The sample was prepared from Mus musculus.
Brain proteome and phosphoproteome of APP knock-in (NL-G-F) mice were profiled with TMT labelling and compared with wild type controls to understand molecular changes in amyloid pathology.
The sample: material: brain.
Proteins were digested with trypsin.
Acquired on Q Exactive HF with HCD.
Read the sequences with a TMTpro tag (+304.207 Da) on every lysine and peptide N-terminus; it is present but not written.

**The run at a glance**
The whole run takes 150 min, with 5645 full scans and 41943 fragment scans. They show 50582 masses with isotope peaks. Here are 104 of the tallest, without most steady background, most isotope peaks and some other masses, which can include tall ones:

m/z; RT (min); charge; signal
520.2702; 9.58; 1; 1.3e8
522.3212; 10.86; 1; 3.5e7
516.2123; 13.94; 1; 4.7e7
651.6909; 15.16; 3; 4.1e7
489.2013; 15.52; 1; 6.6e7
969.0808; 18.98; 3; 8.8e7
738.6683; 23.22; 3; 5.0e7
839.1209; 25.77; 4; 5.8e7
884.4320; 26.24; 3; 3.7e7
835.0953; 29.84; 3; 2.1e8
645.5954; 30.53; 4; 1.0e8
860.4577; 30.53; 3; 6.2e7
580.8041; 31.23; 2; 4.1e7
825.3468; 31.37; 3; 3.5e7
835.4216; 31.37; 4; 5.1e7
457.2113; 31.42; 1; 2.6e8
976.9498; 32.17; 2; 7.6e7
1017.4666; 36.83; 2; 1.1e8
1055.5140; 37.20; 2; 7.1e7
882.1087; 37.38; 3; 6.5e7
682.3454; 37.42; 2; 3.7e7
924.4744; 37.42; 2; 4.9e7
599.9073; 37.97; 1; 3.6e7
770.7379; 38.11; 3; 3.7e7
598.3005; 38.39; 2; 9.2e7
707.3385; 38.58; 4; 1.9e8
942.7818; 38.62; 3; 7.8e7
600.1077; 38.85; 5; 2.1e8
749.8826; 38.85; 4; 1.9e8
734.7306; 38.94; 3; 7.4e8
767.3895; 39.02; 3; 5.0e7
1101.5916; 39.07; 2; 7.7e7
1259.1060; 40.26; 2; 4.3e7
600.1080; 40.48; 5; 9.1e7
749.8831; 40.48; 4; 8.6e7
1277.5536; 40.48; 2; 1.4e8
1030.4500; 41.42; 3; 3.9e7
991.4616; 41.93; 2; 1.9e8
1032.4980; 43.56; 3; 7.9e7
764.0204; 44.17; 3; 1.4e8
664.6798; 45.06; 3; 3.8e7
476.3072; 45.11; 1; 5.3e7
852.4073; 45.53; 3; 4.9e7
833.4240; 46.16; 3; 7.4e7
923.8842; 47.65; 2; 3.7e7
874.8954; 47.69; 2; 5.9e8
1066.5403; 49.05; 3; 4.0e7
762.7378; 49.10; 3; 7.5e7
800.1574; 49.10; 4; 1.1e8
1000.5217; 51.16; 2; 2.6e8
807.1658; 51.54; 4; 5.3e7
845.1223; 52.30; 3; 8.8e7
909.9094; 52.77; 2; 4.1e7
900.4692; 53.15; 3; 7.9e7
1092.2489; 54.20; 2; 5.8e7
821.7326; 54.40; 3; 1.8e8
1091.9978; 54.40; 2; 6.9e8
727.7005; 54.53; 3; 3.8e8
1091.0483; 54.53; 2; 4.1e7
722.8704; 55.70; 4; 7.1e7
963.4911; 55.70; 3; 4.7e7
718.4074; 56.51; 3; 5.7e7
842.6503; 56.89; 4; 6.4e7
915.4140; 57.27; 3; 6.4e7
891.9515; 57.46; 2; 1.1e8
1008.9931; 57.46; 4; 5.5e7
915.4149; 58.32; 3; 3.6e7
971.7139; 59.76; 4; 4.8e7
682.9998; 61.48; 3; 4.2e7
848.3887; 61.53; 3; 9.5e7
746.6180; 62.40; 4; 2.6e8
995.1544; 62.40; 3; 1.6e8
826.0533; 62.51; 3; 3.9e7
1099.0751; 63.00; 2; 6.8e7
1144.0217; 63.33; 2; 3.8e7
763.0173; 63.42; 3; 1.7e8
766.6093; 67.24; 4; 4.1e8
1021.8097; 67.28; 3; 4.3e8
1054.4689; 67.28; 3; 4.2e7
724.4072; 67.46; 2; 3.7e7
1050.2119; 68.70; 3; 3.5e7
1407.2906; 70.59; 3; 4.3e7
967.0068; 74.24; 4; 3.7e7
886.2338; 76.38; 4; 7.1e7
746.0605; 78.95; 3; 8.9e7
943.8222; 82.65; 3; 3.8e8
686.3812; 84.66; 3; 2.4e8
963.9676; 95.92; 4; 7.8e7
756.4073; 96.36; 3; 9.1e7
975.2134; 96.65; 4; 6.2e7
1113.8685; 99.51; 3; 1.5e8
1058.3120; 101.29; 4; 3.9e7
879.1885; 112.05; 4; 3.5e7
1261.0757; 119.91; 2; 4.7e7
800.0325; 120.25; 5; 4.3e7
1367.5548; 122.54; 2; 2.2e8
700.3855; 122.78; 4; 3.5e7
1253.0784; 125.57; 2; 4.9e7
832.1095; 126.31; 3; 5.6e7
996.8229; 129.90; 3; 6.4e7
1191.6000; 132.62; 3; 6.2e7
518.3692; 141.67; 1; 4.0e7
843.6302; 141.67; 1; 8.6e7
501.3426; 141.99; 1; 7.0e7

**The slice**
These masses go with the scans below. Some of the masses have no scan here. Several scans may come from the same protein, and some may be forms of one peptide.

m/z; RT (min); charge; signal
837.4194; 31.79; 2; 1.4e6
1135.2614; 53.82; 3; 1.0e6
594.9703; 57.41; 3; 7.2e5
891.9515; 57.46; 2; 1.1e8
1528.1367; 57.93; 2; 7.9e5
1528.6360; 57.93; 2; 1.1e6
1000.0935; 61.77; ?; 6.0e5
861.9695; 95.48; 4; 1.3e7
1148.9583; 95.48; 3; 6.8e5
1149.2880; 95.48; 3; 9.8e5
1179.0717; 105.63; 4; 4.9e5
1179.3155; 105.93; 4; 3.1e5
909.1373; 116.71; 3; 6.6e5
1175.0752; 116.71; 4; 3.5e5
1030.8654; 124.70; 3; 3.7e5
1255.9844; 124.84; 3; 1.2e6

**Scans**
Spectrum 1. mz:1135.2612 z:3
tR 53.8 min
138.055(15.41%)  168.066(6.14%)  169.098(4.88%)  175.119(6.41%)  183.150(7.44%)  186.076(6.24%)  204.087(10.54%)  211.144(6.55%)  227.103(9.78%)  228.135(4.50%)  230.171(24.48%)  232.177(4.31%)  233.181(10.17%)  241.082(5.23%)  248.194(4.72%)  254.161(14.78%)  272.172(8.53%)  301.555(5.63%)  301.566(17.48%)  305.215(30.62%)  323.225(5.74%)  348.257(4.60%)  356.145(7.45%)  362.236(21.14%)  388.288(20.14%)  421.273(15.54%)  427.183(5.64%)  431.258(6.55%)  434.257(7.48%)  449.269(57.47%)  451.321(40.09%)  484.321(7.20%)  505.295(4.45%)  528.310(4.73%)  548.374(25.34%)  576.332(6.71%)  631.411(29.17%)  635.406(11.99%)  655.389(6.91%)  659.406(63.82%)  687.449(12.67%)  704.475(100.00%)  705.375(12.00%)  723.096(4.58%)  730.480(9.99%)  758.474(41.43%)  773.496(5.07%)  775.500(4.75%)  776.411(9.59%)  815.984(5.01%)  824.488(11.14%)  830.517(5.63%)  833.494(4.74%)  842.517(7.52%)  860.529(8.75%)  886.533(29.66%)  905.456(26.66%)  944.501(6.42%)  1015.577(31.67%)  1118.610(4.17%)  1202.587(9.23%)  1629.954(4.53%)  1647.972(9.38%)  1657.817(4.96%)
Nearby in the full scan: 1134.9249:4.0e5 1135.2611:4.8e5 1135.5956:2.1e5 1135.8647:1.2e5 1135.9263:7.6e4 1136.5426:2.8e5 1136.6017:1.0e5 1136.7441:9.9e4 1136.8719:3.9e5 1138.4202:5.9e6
Hits:
#1 GSPIVQEPEEASEPKEESS(ph)PRK selected as M+1 (confidence 98%)
Peak labels: 704.475 -> y3, 659.406 -> b4, 449.269 -> b2, 758.474 -> b5, 451.321 -> y1, 1015.577 -> b7, 305.215 -> tag ion, 886.533 -> b6, 631.411 -> a4, 362.236 -> b1, 421.273 -> a2, 254.161 -> int(PR), 687.449 -> y3-NH3, 824.488 -> y9-H3PO4^2, 730.480 -> a5, 227.103 -> int(EP), 1647.972 -> y9-H3PO4, 860.529 -> y5-H3PO4, 356.145 -> int(EPE), 183.150 -> int(PI-CO), 211.144 -> int(PI), 431.258 -> b2-H2O, 427.183 -> int(PEEA), 773.496 -> y4-H3PO4, 1657.817 -> b13, 528.310 -> b3-H2O, 228.135 -> int(VQ), 1118.610 -> y7-H3PO4

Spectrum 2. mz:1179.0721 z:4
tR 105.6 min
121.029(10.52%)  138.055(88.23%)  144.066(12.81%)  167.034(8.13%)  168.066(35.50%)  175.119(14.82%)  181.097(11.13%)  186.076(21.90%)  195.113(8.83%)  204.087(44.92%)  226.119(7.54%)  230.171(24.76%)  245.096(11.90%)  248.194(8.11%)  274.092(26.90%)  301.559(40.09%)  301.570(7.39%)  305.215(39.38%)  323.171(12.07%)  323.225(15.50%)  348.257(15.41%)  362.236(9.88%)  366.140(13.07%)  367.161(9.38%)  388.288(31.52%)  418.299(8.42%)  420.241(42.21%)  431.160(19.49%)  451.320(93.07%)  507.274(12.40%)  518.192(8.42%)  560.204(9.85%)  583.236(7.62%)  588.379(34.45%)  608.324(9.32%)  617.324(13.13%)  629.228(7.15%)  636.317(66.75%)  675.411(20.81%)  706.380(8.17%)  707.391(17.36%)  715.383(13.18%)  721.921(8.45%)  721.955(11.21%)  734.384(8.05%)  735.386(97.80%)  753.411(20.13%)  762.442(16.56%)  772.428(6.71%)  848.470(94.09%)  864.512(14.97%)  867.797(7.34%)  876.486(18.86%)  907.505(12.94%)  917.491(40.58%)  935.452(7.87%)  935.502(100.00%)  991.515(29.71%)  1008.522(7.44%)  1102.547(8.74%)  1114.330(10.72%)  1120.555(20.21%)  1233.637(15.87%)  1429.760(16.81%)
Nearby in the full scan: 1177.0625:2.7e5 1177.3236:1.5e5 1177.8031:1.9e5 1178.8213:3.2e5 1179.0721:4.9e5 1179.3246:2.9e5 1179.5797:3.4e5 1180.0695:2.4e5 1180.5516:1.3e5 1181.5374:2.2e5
Hits:
#1 DSEVLSPM(ox)ADES(ph)LAVSHKDSLEAS(ph)PVLEDNSSHK selected as M+1 (confidence 30%)
#2 DSEVLSPM(ox)ADESLAVS(ph)HKDSLEAS(ph)PVLEDNSSHK selected as M+1 (confidence 20%)
#3 DSEVLSPM(ox)ADESLAVSHKDS(ph)LEAS(ph)PVLEDNSSHK selected as M+1 (confidence 20%)
#4 DSEVLSPM(ox)ADES(ph)LAVS(ph)HKDSLEASPVLEDNSSHK selected as M+1 (confidence 5%)
Localization is not certain.
Peak labels (best match): 935.502 -> b6, 735.386 -> b4, 848.470 -> b5, 451.320 -> y1, 636.317 -> b3, 420.241 -> b1, 917.491 -> b6-H2O, 305.215 -> tag ion, 588.379 -> y2, 991.515 -> y6, 675.411 -> y3, 1120.555 -> y7, 431.160 -> int(PM(ox)AD), 876.486 -> y5, 707.391 -> a4, 1429.760 -> y10, 762.442 -> y4, 1233.637 -> y8, 715.383 -> y10^2, 617.324 -> y8^2, 907.505 -> a6, 507.274 -> b2, 245.096 -> int(PM(ox)), 560.204 -> int(PM(ox)ADE), 608.324 -> a3, 1102.547 -> y7-H2O, 706.380 -> y10-H2O^2, 772.428 -> int(SHKD)

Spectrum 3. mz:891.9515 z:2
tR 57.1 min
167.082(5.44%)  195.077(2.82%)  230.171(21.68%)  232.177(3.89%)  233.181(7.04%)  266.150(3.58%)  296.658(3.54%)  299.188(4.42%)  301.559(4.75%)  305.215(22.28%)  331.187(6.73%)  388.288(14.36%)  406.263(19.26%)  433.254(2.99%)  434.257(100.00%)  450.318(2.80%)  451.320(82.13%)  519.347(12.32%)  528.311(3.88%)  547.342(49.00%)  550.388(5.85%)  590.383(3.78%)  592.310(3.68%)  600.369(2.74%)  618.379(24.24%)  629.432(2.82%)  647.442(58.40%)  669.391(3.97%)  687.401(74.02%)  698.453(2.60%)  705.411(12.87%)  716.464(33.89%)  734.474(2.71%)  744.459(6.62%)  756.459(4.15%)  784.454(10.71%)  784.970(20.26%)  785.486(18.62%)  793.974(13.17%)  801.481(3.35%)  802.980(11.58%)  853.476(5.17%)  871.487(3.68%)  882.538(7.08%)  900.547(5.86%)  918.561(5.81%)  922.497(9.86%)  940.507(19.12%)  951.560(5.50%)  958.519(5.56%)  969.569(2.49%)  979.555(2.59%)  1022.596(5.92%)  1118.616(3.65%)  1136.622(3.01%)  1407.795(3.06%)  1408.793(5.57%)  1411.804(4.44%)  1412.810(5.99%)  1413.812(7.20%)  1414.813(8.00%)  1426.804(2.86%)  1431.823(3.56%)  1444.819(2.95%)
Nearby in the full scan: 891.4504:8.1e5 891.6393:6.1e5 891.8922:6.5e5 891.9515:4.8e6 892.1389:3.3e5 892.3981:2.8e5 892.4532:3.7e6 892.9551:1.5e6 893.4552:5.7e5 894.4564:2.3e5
Hits:
#1 EIAS(ph)PSS(ph)PVK (confidence 85%)
#2 EIASPS(ph)S(ph)PVK (confidence 10%)
Localization is not certain.
Peak labels (best match): 434.257 -> b1, 451.320 -> y1, 687.401 -> b4-H3PO4, 647.442 -> y3, 547.342 -> b2, 716.464 -> y4-H3PO4, 618.379 -> b3, 305.215 -> tag ion, 406.263 -> a1, 519.347 -> a2, 784.454 -> b5-H3PO4, 900.547 -> y6-H3PO4, 550.388 -> y2, 590.383 -> a3, 871.487 -> b6-H3PO4, 629.432 -> y3-H2O, 600.369 -> b3-H2O

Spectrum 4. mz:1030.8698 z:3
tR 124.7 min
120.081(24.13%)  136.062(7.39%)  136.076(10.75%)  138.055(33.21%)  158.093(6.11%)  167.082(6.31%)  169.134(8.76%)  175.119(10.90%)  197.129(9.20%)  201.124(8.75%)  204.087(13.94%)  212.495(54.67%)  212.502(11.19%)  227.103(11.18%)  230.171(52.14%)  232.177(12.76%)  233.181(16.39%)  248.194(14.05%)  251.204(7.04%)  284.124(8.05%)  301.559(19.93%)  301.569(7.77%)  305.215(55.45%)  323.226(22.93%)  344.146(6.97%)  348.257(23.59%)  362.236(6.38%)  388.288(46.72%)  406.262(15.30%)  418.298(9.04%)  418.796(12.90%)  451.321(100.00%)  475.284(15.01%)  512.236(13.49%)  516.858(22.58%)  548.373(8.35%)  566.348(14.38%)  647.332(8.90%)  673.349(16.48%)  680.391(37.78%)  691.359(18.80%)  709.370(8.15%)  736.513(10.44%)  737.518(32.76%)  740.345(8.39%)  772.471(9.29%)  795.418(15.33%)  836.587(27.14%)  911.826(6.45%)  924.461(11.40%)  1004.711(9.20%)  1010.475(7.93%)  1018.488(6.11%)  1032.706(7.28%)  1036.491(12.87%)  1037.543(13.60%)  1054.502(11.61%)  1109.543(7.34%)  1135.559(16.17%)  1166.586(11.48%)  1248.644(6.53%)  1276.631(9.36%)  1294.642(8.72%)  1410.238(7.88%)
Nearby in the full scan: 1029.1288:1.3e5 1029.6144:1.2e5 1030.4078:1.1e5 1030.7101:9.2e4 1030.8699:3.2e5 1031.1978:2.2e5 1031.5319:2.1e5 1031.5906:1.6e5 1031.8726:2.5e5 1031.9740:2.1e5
Hits:
#1 TSTDFS(ph)EVIKQELEDNDK (confidence 70%)
#2 TS(ph)TDFSEVIKQELEDNDK (confidence 10%)
#3 TST(ph)DFSEVIKQELEDNDK (confidence 5%)
Localization is not certain.
Peak labels (best match): 451.321 -> y1, 305.215 -> tag ion, 680.391 -> y3, 120.081 -> imm. F, 691.359 -> b4-H2O, 795.418 -> y4, 406.262 -> b1, 475.284 -> b2-H2O, 566.348 -> y2, 1037.543 -> y6, 1054.502 -> b7-H3PO4, 1166.586 -> y7, 924.461 -> y5, 1276.631 -> y8-H2O, 1294.642 -> y8, 709.370 -> b4

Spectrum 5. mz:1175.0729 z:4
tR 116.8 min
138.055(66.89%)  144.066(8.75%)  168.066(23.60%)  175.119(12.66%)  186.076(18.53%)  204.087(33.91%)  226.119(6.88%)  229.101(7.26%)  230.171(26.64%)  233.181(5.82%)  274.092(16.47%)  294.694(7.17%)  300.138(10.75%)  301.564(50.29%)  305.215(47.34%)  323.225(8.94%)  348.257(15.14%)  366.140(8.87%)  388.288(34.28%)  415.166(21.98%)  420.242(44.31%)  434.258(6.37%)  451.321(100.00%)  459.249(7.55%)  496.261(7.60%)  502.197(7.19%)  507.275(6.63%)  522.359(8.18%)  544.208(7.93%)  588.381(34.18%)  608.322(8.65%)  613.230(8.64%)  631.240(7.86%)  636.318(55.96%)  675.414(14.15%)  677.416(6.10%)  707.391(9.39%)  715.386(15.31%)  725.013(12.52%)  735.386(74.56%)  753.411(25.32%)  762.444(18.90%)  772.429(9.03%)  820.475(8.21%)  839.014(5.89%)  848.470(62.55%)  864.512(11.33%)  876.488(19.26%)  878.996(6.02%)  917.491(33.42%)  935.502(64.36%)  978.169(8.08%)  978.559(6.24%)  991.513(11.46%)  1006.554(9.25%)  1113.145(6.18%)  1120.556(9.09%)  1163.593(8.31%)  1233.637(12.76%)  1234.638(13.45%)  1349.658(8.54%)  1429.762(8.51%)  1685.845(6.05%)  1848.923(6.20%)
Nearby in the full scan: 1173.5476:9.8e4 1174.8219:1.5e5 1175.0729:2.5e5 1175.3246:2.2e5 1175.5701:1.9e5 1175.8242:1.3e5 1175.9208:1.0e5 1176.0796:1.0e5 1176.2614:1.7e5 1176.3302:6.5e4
Hits:
#1 DSEVLSPMADESLAVSHKDS(ph)LEAS(ph)PVLEDNSSHK selected as M+1 (confidence 35%)
#2 DSEVLSPMADESLAVS(ph)HKDSLEAS(ph)PVLEDNSSHK selected as M+1 (confidence 30%)
#3 DSEVLSPMADES(ph)LAVSHKDSLEAS(ph)PVLEDNSSHK selected as M+1 (confidence 20%)
#4 DSEVLSPMADESLAVS(ph)HKDS(ph)LEASPVLEDNSSHK selected as M+1 (confidence 5%)
Localization is not certain.
Peak labels (best match): 451.321 -> y1, 735.386 -> b4, 935.502 -> b6, 848.470 -> b5, 636.318 -> b3, 305.215 -> tag ion, 420.242 -> b1, 588.381 -> y2, 917.491 -> b6-H2O, 415.166 -> int(PMAD), 876.488 -> y5, 762.444 -> y4, 715.386 -> y10^2, 675.414 -> y3, 1234.638 -> b9, 1233.637 -> y8, 991.513 -> y6, 300.138 -> int(PMA), 707.391 -> a4, 1120.556 -> y7, 772.429 -> int(SHKD), 608.322 -> a3, 1349.658 -> b10, 1429.762 -> y10, 1163.593 -> b8, 820.475 -> a5, 544.208 -> int(PMADE), 631.240 -> int(PMADES), 496.261 -> y6^2, 229.101 -> int(PM), 294.694 -> y2^2, 507.275 -> b2, 1848.923 -> b15

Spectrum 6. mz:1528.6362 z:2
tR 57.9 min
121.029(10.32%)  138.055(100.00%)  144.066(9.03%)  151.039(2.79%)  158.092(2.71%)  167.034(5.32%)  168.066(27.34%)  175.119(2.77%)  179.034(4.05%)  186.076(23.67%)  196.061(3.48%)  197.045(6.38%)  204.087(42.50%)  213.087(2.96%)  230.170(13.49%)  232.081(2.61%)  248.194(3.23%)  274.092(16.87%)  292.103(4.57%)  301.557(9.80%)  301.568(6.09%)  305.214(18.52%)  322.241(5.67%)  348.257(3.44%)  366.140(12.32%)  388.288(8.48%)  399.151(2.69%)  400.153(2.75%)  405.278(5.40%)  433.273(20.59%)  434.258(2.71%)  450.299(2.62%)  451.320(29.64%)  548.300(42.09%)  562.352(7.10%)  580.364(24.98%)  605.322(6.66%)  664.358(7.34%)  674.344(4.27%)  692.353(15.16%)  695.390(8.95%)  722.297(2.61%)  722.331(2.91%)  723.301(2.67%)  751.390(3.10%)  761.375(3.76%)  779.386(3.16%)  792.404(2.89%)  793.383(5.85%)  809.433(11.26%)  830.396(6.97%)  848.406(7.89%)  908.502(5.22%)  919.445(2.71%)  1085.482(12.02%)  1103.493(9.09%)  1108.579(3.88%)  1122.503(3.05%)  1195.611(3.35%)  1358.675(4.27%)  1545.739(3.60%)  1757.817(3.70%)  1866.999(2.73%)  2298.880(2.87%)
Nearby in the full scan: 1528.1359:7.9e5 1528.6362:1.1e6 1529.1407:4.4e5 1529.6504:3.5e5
Hits:
#1 QDGSSS(ph)AS(ph)DPDADYSAEVNDEK selected as M+1 (confidence 90%)
#2 QDGSS(ph)SAS(ph)DPDADYSAEVNDEK selected as M+1 (confidence 5%)
Localization is not certain.
Peak labels (best match): 548.300 -> b2, 451.320 -> y1, 580.364 -> y2, 433.273 -> b1, 305.214 -> tag ion, 692.353 -> b4, 809.433 -> y4, 695.390 -> y3, 848.406 -> b6-H3PO4, 664.358 -> a4, 562.352 -> y2-H2O, 830.396 -> y12^2, 605.322 -> b3, 405.278 -> a1, 908.502 -> y5, 674.344 -> b4-H2O, 1358.675 -> y9, 1108.579 -> y7, 761.375 -> b5-H2O, 1195.611 -> y8, 779.386 -> b5, 751.390 -> a5, 792.404 -> y4-NH3, 919.445 -> b7-H3PO4, 399.151 -> int(DPDA)

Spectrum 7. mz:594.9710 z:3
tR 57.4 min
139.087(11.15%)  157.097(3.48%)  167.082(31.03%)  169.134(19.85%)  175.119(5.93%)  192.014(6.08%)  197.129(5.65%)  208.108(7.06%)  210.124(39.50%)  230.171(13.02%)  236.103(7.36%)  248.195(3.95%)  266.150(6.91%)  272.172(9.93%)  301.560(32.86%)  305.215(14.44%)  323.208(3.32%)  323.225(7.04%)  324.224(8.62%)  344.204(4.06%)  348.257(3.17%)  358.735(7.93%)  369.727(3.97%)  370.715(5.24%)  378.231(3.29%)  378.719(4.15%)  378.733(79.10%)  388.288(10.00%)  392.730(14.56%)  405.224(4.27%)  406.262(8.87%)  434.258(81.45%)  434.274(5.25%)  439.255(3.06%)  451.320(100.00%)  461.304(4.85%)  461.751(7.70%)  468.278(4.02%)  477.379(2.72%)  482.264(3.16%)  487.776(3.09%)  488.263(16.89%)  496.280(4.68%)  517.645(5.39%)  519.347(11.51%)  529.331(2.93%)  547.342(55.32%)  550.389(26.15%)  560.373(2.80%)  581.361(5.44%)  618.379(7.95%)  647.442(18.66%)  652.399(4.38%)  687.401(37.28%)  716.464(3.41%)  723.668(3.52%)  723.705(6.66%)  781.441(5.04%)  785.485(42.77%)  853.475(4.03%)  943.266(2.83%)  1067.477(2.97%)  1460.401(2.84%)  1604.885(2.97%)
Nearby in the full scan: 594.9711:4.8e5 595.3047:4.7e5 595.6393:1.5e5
Same neutral mass as scan 3, in a different charge state and at about the same time. The peaks in common include scan 3's b1, b2, b3, y1, y2 and y3.
Hits:
#1 EIAS(ph)PSS(ph)PVK (confidence 98%)
Peak labels: 451.320 -> y1, 434.258 -> b1, 547.342 -> b2, 687.401 -> b4-H3PO4, 550.389 -> y2, 169.134 -> int(PV-CO), 647.442 -> y3, 305.215 -> tag ion, 519.347 -> a2, 406.262 -> a1, 324.224 -> y3^2, 618.379 -> b3, 358.735 -> y4-H3PO4^2, 197.129 -> int(PV), 716.464 -> y4-H3PO4, 529.331 -> b2-H2O

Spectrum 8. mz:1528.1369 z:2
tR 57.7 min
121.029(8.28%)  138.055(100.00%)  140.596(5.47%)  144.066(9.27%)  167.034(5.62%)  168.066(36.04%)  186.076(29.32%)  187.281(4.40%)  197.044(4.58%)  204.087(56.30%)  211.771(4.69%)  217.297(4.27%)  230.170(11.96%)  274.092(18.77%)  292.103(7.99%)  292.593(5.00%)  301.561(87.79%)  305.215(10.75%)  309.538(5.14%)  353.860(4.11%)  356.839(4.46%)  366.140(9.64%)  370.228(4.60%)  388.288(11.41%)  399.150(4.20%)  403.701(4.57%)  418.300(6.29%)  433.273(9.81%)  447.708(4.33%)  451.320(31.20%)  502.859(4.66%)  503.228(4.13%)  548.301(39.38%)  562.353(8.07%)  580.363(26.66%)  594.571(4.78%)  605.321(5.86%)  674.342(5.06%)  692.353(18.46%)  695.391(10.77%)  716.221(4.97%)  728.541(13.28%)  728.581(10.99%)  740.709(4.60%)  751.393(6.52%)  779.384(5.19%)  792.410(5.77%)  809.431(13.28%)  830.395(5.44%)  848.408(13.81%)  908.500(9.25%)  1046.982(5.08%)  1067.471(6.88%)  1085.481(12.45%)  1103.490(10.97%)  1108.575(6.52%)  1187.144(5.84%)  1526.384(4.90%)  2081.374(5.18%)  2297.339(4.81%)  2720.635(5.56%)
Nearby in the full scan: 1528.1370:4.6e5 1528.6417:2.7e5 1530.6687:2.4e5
Hits:
#1 QDGSSS(ph)AS(ph)DPDADYSAEVNDEK (confidence 50%)
#2 QDGSSS(ph)ASDPDADY(ph)SAEVNDEK (confidence 15%)
#3 QDGSSS(ph)ASDPDADYS(ph)AEVNDEK (confidence 10%)
#4 QDGSSSAS(ph)DPDADY(ph)SAEVNDEK (confidence 10%)
Localization is not certain.
Peak labels (best match): 548.301 -> b2, 451.320 -> y1, 580.363 -> y2, 692.353 -> b4, 848.408 -> b6-H3PO4, 809.431 -> y4, 695.391 -> y3, 305.215 -> tag ion, 433.273 -> b1, 908.500 -> y5, 562.353 -> y2-H2O, 751.393 -> a5, 1108.575 -> y7, 605.321 -> b3, 792.410 -> y4-NH3, 830.395 -> y12^2, 779.384 -> b5, 674.342 -> b4-H2O, 399.150 -> int(DPDA)

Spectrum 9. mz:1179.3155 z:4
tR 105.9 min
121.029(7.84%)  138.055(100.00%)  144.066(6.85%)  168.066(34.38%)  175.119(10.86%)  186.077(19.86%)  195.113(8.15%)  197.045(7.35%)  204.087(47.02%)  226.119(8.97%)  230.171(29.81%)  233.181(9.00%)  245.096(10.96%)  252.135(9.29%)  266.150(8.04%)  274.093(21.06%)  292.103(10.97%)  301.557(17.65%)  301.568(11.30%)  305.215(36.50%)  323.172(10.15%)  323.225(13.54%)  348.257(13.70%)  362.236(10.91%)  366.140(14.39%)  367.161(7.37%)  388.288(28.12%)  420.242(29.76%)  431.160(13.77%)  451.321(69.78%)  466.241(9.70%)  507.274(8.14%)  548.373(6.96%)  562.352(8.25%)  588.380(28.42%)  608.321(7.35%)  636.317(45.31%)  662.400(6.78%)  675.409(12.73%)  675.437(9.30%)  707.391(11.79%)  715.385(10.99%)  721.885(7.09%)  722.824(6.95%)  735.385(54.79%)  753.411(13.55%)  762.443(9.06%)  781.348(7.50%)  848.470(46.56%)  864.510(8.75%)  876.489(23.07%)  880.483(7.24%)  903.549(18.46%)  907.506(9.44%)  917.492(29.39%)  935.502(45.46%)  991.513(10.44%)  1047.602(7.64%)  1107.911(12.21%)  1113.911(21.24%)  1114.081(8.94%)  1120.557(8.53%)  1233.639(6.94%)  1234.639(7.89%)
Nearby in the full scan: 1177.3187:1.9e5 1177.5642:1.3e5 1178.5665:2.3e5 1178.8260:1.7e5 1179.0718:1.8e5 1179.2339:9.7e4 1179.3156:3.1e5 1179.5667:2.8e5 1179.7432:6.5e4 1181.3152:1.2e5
Hits:
#1 DSEVLSPM(ox)ADES(ph)LAVSHKDSLEAS(ph)PVLEDNSSHK selected as M+2 (confidence 25%)
#2 DSEVLSPM(ox)ADESLAVS(ph)HKDSLEAS(ph)PVLEDNSSHK selected as M+2 (confidence 15%)
#3 DSEVLSPM(ox)ADESLAVSHKDS(ph)LEAS(ph)PVLEDNSSHK selected as M+2 (confidence 15%)
#4 DSEVLSPM(ox)ADES(ph)LAVS(ph)HKDSLEASPVLEDNSSHK selected as M+2 (confidence 10%)
Localization is not certain.
Peak labels (best match): 451.321 -> y1, 735.385 -> b4, 848.470 -> b5, 935.502 -> b6, 636.317 -> b3, 305.215 -> tag ion, 420.242 -> b1, 917.492 -> b6-H2O, 588.380 -> y2, 876.489 -> y5, 431.160 -> int(PM(ox)AD), 675.409 -> y3, 707.391 -> a4, 715.385 -> y10^2, 991.513 -> y6, 907.506 -> a6, 762.443 -> y4, 1120.557 -> y7, 507.274 -> b2, 1234.639 -> y8 isotope, 608.321 -> a3, 1233.639 -> y8

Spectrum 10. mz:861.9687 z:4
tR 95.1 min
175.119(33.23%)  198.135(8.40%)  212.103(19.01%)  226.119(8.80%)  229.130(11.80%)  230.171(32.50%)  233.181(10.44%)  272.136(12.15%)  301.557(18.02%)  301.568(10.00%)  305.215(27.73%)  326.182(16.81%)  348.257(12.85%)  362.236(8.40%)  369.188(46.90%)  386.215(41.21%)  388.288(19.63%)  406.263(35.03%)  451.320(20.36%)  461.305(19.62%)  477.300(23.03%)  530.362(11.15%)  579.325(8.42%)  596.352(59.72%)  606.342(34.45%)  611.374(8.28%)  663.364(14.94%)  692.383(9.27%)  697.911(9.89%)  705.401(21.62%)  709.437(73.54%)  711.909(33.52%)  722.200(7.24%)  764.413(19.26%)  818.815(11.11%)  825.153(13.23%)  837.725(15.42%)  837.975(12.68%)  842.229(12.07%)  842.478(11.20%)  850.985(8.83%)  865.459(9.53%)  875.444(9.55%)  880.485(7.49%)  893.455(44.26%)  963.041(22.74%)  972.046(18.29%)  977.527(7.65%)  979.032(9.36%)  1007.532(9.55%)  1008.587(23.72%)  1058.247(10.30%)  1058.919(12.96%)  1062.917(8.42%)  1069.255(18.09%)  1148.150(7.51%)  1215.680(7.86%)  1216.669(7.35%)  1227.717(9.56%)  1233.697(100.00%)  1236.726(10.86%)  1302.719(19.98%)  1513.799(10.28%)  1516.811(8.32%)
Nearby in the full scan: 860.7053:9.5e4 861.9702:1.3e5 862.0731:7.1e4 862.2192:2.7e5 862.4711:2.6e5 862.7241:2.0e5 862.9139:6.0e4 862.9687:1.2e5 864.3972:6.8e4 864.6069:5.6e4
Hits:
#1 TAEGTEPKPQGAIRS(ph)PQGLELPLPNR (confidence 99%)
Peak labels: 1233.697 -> y11, 709.437 -> y6, 596.352 -> y5, 369.188 -> y3-NH3, 893.455 -> b6, 386.215 -> y3, 406.263 -> b1, 606.342 -> b3, 711.909 -> b8^2, 175.119 -> y1, 305.215 -> tag ion, 1008.587 -> y9, 477.300 -> b2, 963.041 -> y18-H3PO4^2, 1302.719 -> y12-H3PO4, 764.413 -> b5, 212.103 -> int(PN), 663.364 -> b4, 272.136 -> y2-NH3, 530.362 -> int(PK), 1227.717 -> y20-H3PO4^2, 875.444 -> b6-H2O, 865.459 -> a6, 226.119 -> int(PQ), 579.325 -> y5-NH3, 1215.680 -> y11-H2O, 1216.669 -> y11-NH3

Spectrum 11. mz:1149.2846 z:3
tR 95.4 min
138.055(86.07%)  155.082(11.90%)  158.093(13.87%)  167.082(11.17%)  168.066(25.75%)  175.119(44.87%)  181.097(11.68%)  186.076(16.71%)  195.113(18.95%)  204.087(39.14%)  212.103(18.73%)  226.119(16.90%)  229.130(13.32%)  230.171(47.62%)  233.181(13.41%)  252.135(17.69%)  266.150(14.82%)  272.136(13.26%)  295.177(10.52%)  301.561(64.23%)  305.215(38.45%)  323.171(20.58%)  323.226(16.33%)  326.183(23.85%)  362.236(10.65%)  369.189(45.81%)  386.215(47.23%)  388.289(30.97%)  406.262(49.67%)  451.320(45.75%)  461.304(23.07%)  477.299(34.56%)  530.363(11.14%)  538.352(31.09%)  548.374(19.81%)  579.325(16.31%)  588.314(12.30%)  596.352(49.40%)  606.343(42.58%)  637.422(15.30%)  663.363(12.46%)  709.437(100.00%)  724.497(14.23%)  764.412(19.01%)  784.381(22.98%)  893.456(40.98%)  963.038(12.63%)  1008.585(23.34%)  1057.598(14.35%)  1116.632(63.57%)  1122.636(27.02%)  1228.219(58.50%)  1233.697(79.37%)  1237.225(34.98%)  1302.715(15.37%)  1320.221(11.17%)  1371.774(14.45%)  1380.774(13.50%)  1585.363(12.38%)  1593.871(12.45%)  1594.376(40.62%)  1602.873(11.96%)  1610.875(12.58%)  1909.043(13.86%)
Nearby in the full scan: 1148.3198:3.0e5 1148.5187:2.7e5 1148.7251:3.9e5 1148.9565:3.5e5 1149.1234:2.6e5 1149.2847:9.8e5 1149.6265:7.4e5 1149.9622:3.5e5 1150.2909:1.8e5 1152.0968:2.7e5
Hits:
#1 TAEGTEPKPQGAIRS(ph)PQGLELPLPNR selected as M+1 (confidence 50%)
#2 TAEGTEPKPQ(deam)GAIRS(ph)PQGLELPLPNR (confidence 50%)
Either deamidation, or the instrument picked a heavier isotope.
Peak labels (best match): 709.437 -> y6, 1233.697 -> y11, 406.262 -> b1, 596.352 -> y5, 386.215 -> y3, 369.189 -> y3-NH3, 175.119 -> y1, 606.343 -> b3, 893.456 -> b6, 305.215 -> tag ion, 477.299 -> b2, 1008.585 -> y9, 764.412 -> b5, 579.325 -> y5-NH3, 1302.715 -> y12-H3PO4, 1057.598 -> b15-H3PO4^2, 158.093 -> y1-NH3, 272.136 -> y2-NH3, 963.038 -> y18-H3PO4^2, 663.363 -> b4

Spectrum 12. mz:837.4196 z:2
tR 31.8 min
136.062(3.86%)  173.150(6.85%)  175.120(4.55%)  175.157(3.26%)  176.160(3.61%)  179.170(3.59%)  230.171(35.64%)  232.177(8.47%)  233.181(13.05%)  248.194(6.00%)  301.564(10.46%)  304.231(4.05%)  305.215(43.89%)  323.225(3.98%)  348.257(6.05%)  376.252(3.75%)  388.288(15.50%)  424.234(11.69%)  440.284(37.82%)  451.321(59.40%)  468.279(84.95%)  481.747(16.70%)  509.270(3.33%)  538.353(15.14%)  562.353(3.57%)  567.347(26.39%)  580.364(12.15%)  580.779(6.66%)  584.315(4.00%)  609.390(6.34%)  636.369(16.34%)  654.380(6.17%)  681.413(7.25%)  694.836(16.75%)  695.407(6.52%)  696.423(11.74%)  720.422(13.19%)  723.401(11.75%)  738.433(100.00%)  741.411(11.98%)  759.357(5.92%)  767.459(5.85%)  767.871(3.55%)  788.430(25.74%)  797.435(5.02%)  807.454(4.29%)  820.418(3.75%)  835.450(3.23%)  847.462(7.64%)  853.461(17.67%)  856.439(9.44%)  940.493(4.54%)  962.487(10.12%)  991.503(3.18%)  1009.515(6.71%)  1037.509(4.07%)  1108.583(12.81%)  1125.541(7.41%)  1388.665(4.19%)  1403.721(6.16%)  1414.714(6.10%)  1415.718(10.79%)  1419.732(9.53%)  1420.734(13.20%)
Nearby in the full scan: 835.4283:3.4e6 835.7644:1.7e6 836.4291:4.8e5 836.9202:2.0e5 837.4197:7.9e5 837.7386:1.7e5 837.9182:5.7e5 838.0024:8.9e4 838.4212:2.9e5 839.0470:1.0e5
Hits:
#1 YVS(ph)SDGTEK (confidence 65%)
#2 YVSS(ph)DGTEK (confidence 30%)
Localization is not certain.
Peak labels (best match): 738.433 -> y4, 468.279 -> b1, 451.321 -> y1, 305.215 -> tag ion, 440.284 -> a1, 567.347 -> b2, 788.430 -> parent-H3PO4^2, 853.461 -> y5, 636.369 -> b3-H3PO4, 720.422 -> y4-H2O, 1108.583 -> y8-H3PO4, 580.364 -> y2, 723.401 -> b4-H3PO4, 1125.541 -> b8-H3PO4, 681.413 -> y3, 1009.515 -> y7-H3PO4, 940.493 -> y6, 562.353 -> y2-H2O, 835.450 -> y5-H2O

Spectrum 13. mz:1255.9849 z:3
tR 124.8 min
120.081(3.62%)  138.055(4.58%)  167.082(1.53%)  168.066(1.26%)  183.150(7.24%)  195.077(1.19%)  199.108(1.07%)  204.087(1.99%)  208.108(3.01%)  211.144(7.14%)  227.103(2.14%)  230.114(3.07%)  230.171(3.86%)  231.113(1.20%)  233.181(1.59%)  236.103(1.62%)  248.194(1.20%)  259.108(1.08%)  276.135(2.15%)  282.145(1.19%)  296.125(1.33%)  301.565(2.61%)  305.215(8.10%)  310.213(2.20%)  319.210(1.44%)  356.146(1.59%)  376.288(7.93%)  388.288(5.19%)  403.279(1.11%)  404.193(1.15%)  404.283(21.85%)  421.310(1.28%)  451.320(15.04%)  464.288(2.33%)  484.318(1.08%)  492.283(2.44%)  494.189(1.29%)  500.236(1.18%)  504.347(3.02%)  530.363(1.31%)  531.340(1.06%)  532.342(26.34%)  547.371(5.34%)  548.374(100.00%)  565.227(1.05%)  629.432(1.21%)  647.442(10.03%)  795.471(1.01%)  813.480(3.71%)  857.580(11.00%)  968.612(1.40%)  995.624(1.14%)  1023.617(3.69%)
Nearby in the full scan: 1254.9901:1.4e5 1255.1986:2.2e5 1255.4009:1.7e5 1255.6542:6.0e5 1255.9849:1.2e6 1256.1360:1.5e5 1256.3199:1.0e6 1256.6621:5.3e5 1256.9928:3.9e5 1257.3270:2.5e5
Hits:
#1 VQPPSPLPSSIDSNSS(ph)PEEATQFQPIVPK selected as M+1 (confidence 40%)
#2 VQPPSPLPS(ph)SIDSNSSPEEATQFQPIVPK selected as M+1 (confidence 10%)
#3 VQPPSPLPSSIDSNSSPEEAT(ph)QFQPIVPK selected as M+1 (confidence 10%)
#4 VQPPSPLPSS(ph)IDSNSSPEEATQFQPIVPK selected as M+1 (confidence 10%)
Localization is not certain.
Peak labels (best match): 548.374 -> y2, 532.342 -> b2, 404.283 -> b1, 451.320 -> y1, 857.580 -> y5, 647.442 -> y3, 305.215 -> tag ion, 376.288 -> a1, 183.150 -> int(PL-CO), 211.144 -> int(PL), 813.480 -> b5, 1023.617 -> b7, 120.081 -> imm. F, 230.114 -> int(TQ), 504.347 -> a2, 492.283 -> int(PPSPL), 310.213 -> int(PIV), 276.135 -> int(QF), 227.103 -> int(PE), 356.146 -> int(PEE), 968.612 -> y6-NH3, 530.363 -> y2-H2O, 629.432 -> y3-H2O, 282.145 -> int(PPS), 500.236 -> int(PSSID), 404.193 -> int(QFQ), 995.624 -> a7, 199.108 -> int(PE-CO), 795.471 -> b5-H2O

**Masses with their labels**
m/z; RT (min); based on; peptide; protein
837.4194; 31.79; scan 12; YVS(ph)SDGTEK (site uncertain); Ank2
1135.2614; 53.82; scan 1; GSPIVQEPEEASEPKEESS(ph)PRK selected as M+1; Ank2
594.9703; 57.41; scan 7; EIAS(ph)PSS(ph)PVK; Ank2
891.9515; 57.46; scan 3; EIAS(ph)PSS(ph)PVK (site uncertain); Ank2
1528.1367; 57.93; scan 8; QDGSSS(ph)AS(ph)DPDADYSAEVNDEK (site uncertain); Ank2
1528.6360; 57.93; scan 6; QDGSSS(ph)AS(ph)DPDADYSAEVNDEK selected as M+1 (site uncertain); Ank2
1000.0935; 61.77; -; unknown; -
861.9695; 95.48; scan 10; TAEGTEPKPQGAIRS(ph)PQGLELPLPNR; Ank2
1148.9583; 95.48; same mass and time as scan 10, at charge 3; TAEGTEPKPQGAIRS(ph)PQGLELPLPNR; Ank2
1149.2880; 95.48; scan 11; TAEGTEPKPQGAIRS(ph)PQGLELPLPNR selected as M+1 (uncertain); Ank2
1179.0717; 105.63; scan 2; DSEVLSPM(ox)ADES(ph)LAVSHKDSLEAS(ph)PVLEDNSSHK selected as M+1 (only a guess); Ank2, if the peptide is right
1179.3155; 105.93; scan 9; DSEVLSPM(ox)ADES(ph)LAVSHKDSLEAS(ph)PVLEDNSSHK selected as M+2 (only a guess); Ank2, if the peptide is right
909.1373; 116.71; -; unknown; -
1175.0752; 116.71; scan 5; DSEVLSPMADESLAVSHKDS(ph)LEAS(ph)PVLEDNSSHK selected as M+1 (site uncertain); Ank2
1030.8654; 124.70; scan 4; TSTDFS(ph)EVIKQELEDNDK (site uncertain); Ank2
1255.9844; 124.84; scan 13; VQPPSPLPSSIDSNSS(ph)PEEATQFQPIVPK selected as M+1 (only a guess); Ank2, if the peptide is right

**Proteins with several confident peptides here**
- Scans 1, 3, 4, 5, 6, 7, 8, 10, 11 and 12: 7 peptides of Ankyrin-2 (Ank2, Q8C8R3). These scans cover residues 2095-2112, 2350-2409, 2576-2597, 2821-2830, 3763-3784 and 3848-3856 of its 3898 residues. Scans 2, 9 and 13 may belong here too.